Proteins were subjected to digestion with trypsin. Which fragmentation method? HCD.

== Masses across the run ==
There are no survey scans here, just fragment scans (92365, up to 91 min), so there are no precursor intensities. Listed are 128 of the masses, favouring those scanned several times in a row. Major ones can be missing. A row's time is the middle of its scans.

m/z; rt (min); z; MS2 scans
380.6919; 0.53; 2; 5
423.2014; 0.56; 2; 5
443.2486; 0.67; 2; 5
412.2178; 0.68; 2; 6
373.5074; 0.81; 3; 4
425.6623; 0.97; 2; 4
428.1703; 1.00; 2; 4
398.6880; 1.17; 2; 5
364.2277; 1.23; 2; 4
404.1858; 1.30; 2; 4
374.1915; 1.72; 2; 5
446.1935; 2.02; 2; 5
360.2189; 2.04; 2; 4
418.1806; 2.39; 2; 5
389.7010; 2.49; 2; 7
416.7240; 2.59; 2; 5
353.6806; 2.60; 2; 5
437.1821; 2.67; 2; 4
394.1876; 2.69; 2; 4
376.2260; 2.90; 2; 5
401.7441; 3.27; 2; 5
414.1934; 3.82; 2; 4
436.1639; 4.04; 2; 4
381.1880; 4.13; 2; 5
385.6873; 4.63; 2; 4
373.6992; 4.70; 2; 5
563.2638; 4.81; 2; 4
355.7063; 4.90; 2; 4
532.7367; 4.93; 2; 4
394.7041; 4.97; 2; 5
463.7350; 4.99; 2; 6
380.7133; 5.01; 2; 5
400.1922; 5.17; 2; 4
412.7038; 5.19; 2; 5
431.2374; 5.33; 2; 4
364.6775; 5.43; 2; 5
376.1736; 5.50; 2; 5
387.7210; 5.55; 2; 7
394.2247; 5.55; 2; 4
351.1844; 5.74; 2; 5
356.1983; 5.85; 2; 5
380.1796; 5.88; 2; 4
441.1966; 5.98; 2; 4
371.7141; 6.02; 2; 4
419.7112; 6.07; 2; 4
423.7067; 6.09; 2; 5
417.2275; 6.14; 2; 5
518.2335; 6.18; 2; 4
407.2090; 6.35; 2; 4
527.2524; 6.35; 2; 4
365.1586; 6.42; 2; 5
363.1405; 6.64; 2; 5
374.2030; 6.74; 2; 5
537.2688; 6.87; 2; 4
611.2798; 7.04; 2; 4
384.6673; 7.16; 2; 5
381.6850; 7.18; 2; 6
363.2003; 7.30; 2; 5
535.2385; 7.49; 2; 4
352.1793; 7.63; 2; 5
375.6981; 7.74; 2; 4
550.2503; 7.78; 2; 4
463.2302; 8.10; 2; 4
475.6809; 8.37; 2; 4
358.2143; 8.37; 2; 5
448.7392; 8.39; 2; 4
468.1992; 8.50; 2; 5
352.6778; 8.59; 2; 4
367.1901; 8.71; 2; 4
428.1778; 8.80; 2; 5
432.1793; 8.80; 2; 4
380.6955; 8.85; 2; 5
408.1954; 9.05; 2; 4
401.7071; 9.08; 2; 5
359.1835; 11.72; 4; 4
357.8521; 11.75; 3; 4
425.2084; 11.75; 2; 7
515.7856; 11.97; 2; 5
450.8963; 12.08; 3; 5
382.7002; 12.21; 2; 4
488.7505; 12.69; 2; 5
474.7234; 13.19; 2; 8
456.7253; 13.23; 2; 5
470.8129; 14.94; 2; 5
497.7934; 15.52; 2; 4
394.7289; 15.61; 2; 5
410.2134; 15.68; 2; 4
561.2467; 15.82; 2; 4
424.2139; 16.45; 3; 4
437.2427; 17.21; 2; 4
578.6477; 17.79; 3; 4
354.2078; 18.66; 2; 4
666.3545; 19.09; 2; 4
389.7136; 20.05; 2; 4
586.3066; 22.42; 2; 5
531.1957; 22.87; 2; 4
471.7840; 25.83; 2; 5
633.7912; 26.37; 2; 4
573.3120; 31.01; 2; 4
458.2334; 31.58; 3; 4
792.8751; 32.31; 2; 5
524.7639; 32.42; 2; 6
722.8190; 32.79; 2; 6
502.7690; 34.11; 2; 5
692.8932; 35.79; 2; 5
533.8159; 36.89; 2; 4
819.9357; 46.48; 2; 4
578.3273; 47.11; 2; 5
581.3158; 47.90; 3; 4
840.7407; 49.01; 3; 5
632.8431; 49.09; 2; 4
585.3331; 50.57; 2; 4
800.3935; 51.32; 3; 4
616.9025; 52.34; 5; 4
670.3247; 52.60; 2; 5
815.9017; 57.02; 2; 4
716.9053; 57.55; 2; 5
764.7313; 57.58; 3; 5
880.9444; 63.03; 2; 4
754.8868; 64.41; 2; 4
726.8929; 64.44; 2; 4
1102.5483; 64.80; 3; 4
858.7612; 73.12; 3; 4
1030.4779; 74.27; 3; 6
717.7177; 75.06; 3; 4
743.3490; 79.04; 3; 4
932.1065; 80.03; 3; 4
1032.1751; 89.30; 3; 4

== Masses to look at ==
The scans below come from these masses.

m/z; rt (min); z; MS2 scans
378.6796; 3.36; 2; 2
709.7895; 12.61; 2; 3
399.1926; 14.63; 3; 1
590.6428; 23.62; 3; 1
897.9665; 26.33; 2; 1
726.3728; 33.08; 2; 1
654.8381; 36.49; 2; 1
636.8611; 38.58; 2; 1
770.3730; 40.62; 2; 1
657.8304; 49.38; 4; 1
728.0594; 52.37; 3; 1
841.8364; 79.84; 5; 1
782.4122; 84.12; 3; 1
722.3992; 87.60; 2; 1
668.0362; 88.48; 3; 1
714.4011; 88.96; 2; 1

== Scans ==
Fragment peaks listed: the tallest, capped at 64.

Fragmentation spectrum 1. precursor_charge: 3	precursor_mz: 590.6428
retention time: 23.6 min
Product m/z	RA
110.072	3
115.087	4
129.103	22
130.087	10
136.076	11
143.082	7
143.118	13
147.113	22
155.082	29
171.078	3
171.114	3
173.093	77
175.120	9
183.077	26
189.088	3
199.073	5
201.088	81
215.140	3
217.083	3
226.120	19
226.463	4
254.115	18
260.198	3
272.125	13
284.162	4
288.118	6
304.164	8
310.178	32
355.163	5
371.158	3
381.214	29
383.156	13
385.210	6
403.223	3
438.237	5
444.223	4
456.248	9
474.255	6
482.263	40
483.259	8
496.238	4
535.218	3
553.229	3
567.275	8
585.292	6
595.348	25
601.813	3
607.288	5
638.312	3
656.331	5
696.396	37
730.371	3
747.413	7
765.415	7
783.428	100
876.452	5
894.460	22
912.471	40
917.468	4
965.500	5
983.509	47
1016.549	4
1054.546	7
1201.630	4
Best candidate: AVQGNVGQVLEQKDER
ID confidence: 55%
Close rivals: anything else (45%)
Fragment ions: y1 175.120; y2 304.164; y7 917.468; y8 1016.549; y10 1201.630; b2 171.114; a2 143.118

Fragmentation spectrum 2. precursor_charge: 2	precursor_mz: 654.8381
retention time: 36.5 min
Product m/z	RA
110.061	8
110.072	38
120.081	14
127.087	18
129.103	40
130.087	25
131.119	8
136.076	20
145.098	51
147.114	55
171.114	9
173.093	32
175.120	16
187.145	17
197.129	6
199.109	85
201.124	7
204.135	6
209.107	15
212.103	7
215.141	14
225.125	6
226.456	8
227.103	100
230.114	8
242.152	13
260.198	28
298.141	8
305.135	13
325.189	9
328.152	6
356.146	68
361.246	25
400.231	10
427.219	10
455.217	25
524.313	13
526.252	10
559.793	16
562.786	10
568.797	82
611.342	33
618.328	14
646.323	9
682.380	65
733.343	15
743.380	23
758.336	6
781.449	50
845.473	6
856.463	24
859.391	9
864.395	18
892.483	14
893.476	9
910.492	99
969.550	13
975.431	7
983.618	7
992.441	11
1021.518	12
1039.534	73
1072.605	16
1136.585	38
Best candidate: ATPEEVASYTLK
ID confidence: 99%
Fragment ions: y1 147.114; y2 260.198; y3 361.246; y4 524.313; y5 611.342; y6 682.380; y7 781.449; y8 910.492; y9 1039.534; y10 1136.585; y10^2 568.797; b2 173.093; y1-H2O 129.103; y1-NH3 130.087; y8-H2O 892.483; y9-H2O 1021.518; y10-H2O^2 559.793; a2 145.098; a3 242.152; p-NH3^2 646.323; VA internal 171.114; TL-CO internal 187.145; TL-H2O internal 197.129; TP internal 199.109; TL internal 215.141; PE internal 227.103; TPE internal 328.152; PEE internal 356.146; PEEV internal 455.217; PEEVA internal 526.252; immonium Y 136.076

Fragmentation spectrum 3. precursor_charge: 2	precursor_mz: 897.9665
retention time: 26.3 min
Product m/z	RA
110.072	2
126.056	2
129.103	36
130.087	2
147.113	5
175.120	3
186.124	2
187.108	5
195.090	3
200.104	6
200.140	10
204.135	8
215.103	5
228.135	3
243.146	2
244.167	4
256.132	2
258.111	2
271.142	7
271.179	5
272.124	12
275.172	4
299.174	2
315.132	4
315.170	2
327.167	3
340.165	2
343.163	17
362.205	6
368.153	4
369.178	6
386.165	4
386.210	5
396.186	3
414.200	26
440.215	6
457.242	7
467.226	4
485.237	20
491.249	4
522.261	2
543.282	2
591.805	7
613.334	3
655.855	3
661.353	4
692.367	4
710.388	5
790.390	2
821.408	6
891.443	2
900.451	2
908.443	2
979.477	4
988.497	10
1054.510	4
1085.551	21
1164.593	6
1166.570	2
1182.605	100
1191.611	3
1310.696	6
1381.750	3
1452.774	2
Best candidate: no confident match

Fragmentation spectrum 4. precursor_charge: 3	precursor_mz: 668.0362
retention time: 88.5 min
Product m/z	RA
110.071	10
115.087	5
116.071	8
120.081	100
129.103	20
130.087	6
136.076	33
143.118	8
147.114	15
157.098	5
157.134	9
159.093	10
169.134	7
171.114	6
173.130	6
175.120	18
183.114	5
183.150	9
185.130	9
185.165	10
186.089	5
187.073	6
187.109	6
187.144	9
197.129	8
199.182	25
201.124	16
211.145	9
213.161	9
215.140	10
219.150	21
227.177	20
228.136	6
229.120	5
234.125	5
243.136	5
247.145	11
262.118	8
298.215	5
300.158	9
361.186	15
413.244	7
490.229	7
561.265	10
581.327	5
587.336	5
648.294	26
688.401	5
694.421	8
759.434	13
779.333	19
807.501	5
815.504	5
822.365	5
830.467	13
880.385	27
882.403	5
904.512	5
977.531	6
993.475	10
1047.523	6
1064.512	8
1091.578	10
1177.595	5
Best candidate: LLADILSVLALTMSAEGER
ID confidence: 99%
Fragment ions: y1 175.120; y3 361.186; y4 490.229; y5 561.265; y6 648.294; y7 779.333; y8 880.385; y9 993.475; y10 1064.512; y11 1177.595; b2 227.177; b3 298.215; b4 413.244; b8-H2O 807.501; a2 199.182; LAD internal 300.158

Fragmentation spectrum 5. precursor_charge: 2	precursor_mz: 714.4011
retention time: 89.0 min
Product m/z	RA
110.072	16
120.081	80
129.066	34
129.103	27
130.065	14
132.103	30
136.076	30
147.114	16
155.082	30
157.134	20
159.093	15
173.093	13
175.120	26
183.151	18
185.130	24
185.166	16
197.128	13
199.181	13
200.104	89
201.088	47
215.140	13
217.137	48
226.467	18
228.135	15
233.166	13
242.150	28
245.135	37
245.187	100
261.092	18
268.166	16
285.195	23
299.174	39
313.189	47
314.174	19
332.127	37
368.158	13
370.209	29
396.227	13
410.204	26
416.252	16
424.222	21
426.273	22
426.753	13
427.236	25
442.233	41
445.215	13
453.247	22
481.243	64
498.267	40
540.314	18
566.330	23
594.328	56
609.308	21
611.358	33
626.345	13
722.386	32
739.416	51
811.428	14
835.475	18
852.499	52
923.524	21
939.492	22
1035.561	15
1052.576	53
Best candidate: GAALNAIQIAEMLL
ID confidence: 99%
Fragment ions: y1 132.103; y2 245.187; b2 129.066; b3 200.104; b4 313.189; b5 427.236; b6 498.267; b7 611.358; b8 739.416; b9 852.499; b10 923.524; b11 1052.576; b5-NH3 410.204; b6-NH3 481.243; b7-NH3 594.328; b8-NH3 722.386; b9-NH3 835.475; b11-NH3 1035.561; a4 285.195; AL-CO internal 157.134; AE-CO internal 173.093; AL internal 185.130; AE internal 201.088; ML-CO internal 217.137; LN internal 228.135; IQ internal 242.150; ML internal 245.135; EM internal 261.092; ALN internal 299.174; IAE internal 314.174; AEM internal 332.127; AALN internal 370.209; AIQI internal 426.273; QIAE internal 442.233; IAEM internal 445.215

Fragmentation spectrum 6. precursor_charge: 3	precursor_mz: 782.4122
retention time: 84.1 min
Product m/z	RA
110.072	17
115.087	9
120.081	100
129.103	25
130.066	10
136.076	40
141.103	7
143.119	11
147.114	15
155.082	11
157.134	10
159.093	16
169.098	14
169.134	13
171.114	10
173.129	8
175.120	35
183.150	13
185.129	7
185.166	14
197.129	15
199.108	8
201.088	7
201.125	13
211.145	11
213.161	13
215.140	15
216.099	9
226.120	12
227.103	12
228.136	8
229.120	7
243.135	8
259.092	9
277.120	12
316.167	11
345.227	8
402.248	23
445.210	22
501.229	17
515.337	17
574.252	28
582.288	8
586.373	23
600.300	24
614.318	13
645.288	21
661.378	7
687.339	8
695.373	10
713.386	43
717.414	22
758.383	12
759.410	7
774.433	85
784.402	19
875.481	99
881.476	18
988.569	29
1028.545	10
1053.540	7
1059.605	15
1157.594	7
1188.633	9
Best candidate: VGSQEVIPAFEEAITGMAIGGIR
ID confidence: 99%
Fragment ions: y1 175.120; y3 345.227; y4 402.248; y5 515.337; y6 586.373; y7 717.414; y8 774.433; y9 875.481; y10 988.569; y11 1059.605; b5 501.229; b6 600.300; b7 713.386; b9 881.476; b10 1028.545; b11 1157.594; b3-H2O 226.120; b6-H2O 582.288; b7-H2O 695.373; a2 129.103; PA-CO internal 141.103; IG-CO internal 143.119; AI-CO internal 157.134; PA internal 169.098; IG internal 171.114; IP-CO internal 183.150; AI internal 185.129; VI-CO internal 185.166; IT-H2O internal 197.129; EA internal 201.088; EV-CO internal 201.125; IP internal 211.145; VI internal 213.161; IT internal 215.140; SQ internal 216.099; IGG internal 228.136; EV internal 229.120; EE internal 259.092; FE internal 277.120; PAF internal 316.167; PAFE internal 445.210; PAFEE internal 574.252; PAFEEA internal 645.288; immonium F 120.081

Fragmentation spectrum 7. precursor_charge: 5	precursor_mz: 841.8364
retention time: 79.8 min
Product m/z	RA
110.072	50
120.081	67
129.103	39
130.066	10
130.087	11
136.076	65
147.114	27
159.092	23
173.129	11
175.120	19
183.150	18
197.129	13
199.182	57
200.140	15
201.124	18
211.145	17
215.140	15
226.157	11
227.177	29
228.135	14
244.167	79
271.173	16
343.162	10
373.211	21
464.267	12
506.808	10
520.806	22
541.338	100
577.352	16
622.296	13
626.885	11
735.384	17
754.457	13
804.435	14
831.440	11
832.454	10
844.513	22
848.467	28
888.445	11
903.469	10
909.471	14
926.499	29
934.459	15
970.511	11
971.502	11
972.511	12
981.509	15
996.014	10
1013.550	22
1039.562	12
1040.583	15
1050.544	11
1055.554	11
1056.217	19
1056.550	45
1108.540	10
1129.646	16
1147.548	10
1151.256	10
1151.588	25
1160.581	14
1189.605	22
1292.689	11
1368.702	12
Best candidate: ILENAGHLPLAYITATAHGLNDTAEHLAEELGDNVPSLPK
ID confidence: 90%
Fragment ions: y1 147.114; y2 244.167; y5 541.338; y5^2 271.173; y7 754.457; y9 926.499; y13 1368.702; b2 227.177; b7 735.384; b8 848.467; b11 1129.646; b30^3 1056.217; b33^3 1151.256; y1-H2O 129.103; y1-NH3 130.087; y2-H2O 226.157; y9-NH3 909.471; y11-NH3 1151.588; b8-NH3 831.440; b10-H2O 1040.583; b10-H2O^2 520.806; a2 199.182; SL-CO internal 173.129; LP-CO internal 183.150; VP internal 197.129; LN-CO internal 200.140; SL internal 201.124; LP internal 211.145; IT internal 215.140; LN internal 228.135; LND internal 343.162; immonium H 110.072; immonium Y 136.076; b30^3 M+1 1056.550

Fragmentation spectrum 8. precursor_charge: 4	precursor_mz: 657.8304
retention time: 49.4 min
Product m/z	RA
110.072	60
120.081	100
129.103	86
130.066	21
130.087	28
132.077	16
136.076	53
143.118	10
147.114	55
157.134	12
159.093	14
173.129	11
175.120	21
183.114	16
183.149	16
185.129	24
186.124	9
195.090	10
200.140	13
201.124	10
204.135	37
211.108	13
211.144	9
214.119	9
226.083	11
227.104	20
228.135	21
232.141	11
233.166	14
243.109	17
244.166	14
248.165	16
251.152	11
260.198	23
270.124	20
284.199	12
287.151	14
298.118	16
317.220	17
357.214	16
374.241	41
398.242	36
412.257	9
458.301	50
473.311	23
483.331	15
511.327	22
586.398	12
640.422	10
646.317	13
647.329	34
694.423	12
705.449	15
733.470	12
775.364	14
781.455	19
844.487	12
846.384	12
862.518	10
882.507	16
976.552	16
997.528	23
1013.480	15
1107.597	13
Best candidate: INQFFYGHTDGLQMNEFKPITK
ID confidence: 90%
Fragment ions: y1 147.114; y2 248.165; y4 458.301; y5 586.398; y6 733.470; y7 862.518; y8 976.552; y9 1107.597; b2 228.135; y1-H2O 129.103; y1-NH3 130.087; y7-H2O 844.487; b2-NH3 211.108; a2 200.140; immonium H 110.072; immonium F 120.081; immonium Y 136.076

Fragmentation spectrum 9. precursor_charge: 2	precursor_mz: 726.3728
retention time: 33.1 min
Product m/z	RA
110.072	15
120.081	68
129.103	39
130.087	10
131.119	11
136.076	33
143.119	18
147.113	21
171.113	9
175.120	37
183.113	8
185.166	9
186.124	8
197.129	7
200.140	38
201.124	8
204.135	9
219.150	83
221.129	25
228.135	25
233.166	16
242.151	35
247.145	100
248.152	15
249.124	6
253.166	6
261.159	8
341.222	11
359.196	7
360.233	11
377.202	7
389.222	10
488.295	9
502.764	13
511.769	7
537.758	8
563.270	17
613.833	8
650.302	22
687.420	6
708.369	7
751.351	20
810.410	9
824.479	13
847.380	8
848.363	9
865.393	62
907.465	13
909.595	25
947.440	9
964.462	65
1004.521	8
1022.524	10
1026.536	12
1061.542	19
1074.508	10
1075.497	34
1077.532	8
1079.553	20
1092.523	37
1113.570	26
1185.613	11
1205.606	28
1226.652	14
Best candidate: VFIQVNTSGEETK
ID confidence: 99%
Fragment ions: y1 147.113; y3 377.202; y5 563.270; y6 650.302; y7 751.351; y8 865.393; y9 964.462; y10 1092.523; y11 1205.606; b2 247.145; b3 360.233; y1-H2O 129.103; y1-NH3 130.087; y3-H2O 359.196; y8-H2O 847.380; y8-NH3 848.363; y9-NH3 947.440; y10-H2O 1074.508; y10-NH3 1075.497; y10-H2O^2 537.758; a2 219.150; QV-CO internal 200.140; QV internal 228.135; FI-CO internal 233.166; IQ internal 242.151; FI internal 261.159; IQV internal 341.222; FIQ internal 389.222; immonium F 120.081

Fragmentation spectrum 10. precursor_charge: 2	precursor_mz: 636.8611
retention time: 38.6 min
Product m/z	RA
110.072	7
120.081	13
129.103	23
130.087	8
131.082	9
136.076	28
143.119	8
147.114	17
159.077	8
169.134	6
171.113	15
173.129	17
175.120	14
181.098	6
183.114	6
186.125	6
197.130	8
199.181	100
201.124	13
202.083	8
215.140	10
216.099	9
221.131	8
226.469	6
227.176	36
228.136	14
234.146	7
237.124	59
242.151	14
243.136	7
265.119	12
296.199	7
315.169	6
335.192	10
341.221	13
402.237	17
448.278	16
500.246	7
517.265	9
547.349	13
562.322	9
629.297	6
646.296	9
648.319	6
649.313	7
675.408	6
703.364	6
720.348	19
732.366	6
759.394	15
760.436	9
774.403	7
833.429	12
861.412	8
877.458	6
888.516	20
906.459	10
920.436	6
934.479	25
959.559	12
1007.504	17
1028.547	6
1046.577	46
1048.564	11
Best candidate: LIADNALSGVATK
ID confidence: 90%
Fragment ions: y1 147.114; y6 562.322; y7 675.408; b2 227.176; y1-H2O 129.103; y1-NH3 130.087; y11-H2O 1028.547; a2 199.181; GVA internal 228.136
Apparently also in the isolation window: LLSAGANVVLTSK/2 at m/z 636.88, with y2 234.146; y3 335.192; y4 448.278; y5 547.349; y9 888.516; y10 959.559; y11 1046.577

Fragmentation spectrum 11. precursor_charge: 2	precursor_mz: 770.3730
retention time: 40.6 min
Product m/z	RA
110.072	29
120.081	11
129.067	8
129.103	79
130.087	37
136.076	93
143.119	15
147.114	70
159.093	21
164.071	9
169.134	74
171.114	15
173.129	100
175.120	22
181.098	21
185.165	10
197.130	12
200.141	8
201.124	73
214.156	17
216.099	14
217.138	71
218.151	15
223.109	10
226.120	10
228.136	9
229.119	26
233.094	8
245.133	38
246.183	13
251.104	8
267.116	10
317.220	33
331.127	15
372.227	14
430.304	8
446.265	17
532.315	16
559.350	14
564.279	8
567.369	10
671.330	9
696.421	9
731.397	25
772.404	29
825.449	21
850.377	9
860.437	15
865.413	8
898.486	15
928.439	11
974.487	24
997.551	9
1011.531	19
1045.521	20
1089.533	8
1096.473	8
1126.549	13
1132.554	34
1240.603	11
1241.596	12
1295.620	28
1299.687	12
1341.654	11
Best candidate: LMYSANEGDIEGIK
ID confidence: 99%
Fragment ions: y1 147.114; y3 317.220; y4 446.265; y5 559.350; y7 731.397; y8 860.437; y9 974.487; y10 1045.521; y11 1132.554; y12 1295.620; b2 245.133; y1-H2O 129.103; y1-NH3 130.087; a2 217.138; immonium Y 136.076

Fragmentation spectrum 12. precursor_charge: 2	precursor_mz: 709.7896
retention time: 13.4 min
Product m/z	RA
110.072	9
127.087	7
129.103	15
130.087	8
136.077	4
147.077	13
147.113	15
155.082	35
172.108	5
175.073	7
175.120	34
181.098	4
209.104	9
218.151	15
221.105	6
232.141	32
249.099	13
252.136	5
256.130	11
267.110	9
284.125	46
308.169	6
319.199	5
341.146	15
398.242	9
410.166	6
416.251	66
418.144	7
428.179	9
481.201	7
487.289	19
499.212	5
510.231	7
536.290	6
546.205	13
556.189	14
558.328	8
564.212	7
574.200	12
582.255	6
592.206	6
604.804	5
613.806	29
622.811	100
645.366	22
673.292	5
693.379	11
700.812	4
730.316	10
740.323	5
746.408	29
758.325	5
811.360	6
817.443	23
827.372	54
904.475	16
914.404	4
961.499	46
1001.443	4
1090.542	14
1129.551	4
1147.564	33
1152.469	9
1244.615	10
Best candidate: ENSNM(+15.99)PGYYDGR
ID confidence: 75%
Close rivals: anything else (25%)
Fragment ions: y1 175.120; y2 232.141; y4 510.231; y5 673.292; y6 730.316; y7 827.372; b5 592.206; b5-H2O 574.200; a5 564.212; immonium Y 136.077

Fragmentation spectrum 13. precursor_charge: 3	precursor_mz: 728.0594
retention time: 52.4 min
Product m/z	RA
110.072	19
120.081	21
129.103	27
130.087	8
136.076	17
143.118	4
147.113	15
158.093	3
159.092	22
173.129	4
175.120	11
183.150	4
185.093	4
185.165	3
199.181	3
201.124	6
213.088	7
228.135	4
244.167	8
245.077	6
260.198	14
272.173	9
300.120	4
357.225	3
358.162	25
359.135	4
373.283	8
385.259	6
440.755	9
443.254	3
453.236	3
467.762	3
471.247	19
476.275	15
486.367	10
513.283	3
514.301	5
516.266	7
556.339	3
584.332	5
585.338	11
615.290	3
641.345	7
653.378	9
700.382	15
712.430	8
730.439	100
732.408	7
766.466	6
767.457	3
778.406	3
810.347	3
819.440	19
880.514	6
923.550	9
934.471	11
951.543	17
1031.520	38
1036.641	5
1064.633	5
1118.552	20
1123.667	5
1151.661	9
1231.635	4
Best candidate: LSRPAQLNALSPDSFAEIPR
ID confidence: 99%
Fragment ions: y1 175.120; y2 272.173; y3 385.259; y4 514.301; y5 585.338; y6 732.408; y7 819.440; y8 934.471; y9 1031.520; y9^2 516.266; y10 1118.552; y11 1231.635; b2 201.124; b3 357.225; b6 653.378; b7 766.466; b8 880.514; b8^2 440.755; b9 951.543; b9^2 476.275; b10 1064.633; b11 1151.661; y1-NH3 158.093; b9-NH3^2 467.762; a2 173.129; a9 923.550; a11 1123.667; SPD internal 300.120; immonium F 120.081

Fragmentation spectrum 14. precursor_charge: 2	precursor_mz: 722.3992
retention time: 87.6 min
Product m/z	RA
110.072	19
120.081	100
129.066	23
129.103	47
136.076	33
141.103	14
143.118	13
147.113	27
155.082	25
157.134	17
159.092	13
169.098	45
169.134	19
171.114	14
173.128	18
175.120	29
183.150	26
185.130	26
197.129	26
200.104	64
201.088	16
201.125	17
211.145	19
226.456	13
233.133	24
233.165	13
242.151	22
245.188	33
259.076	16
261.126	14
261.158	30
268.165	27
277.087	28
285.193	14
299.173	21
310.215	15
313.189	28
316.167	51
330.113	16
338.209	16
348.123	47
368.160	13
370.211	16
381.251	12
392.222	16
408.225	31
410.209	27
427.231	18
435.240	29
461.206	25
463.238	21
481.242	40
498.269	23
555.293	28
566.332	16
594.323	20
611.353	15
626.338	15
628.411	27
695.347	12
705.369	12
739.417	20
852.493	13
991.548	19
Compared with scan 5, the neutral mass is about 16.00 Da heavier. Shared peaks include scan 5's b3, b4, b5, b6, b7, b8, b9 and y2.
Best candidate: GAALNAIQIAEM(+15.99)LL
ID confidence: 99%
Fragment ions: y2 245.188; y3 392.222; b2 129.066; b3 200.104; b4 313.189; b5 427.231; b6 498.269; b7 611.353; b8 739.417; b9 852.493; b5-NH3 410.209; b6-NH3 481.242; b7-NH3 594.323; a4 285.193; ALN internal 299.173; AEM(+15.99)-H2O internal 330.113; AEM(+15.99) internal 348.123; AALN internal 370.211; IAEM(+15.99) internal 461.206

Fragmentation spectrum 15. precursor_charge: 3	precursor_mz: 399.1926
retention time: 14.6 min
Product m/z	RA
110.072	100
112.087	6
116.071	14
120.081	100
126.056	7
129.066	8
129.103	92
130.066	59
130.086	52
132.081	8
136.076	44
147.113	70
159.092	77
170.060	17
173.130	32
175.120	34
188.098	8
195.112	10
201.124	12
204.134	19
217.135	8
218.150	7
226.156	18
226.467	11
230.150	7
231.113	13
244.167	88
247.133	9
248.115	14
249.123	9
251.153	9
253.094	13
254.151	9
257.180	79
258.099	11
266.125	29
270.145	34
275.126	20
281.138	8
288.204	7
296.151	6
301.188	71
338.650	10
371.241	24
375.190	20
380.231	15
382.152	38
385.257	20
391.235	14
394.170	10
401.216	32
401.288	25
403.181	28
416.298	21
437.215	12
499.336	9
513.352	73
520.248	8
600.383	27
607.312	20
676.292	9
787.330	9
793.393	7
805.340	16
Best candidate: GAHHWSEFPK
ID confidence: 99%
Fragment ions: y1 147.113; y2 244.167; y3 391.235; y5 607.312; y6 793.393; b2 129.066; b3 266.125; b4 403.181; b6 676.292; b6^2 338.650; b7 805.340; y1-H2O 129.103; y1-NH3 130.086; y2-H2O 226.156; b3-H2O 248.115; b7-H2O 787.330; b7-H2O^2 394.170; a4 375.190; immonium H 110.072; immonium F 120.081; immonium W 159.092

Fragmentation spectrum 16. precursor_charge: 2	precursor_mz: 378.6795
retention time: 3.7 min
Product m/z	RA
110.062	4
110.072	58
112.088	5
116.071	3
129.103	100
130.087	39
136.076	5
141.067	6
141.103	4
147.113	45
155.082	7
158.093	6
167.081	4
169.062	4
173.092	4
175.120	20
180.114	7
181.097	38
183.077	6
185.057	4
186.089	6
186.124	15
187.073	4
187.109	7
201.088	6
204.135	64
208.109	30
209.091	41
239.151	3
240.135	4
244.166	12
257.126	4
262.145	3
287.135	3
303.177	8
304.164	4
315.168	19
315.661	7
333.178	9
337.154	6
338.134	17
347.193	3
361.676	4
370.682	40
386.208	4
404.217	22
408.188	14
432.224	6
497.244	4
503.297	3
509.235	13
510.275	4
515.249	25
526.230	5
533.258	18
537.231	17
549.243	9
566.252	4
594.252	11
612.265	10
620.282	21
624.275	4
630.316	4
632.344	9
Best candidate: none found

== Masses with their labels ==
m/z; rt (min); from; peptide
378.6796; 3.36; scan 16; no label
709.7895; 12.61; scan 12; ENSNM(+15.99)PGYYDGR (uncertain)
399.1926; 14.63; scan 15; GAHHWSEFPK
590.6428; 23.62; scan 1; AVQGNVGQVLEQKDER (uncertain)
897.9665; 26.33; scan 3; no label
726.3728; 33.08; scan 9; VFIQVNTSGEETK
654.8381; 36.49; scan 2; ATPEEVASYTLK
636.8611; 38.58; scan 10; LIADNALSGVATK
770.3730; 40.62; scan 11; LMYSANEGDIEGIK
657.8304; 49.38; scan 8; INQFFYGHTDGLQMNEFKPITK
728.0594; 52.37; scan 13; LSRPAQLNALSPDSFAEIPR
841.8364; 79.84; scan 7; ILENAGHLPLAYITATAHGLNDTAEHLAEELGDNVPSLPK
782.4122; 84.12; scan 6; VGSQEVIPAFEEAITGMAIGGIR
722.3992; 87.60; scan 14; GAALNAIQIAEM(+15.99)LL
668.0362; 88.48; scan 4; LLADILSVLALTMSAEGER
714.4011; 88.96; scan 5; GAALNAIQIAEMLL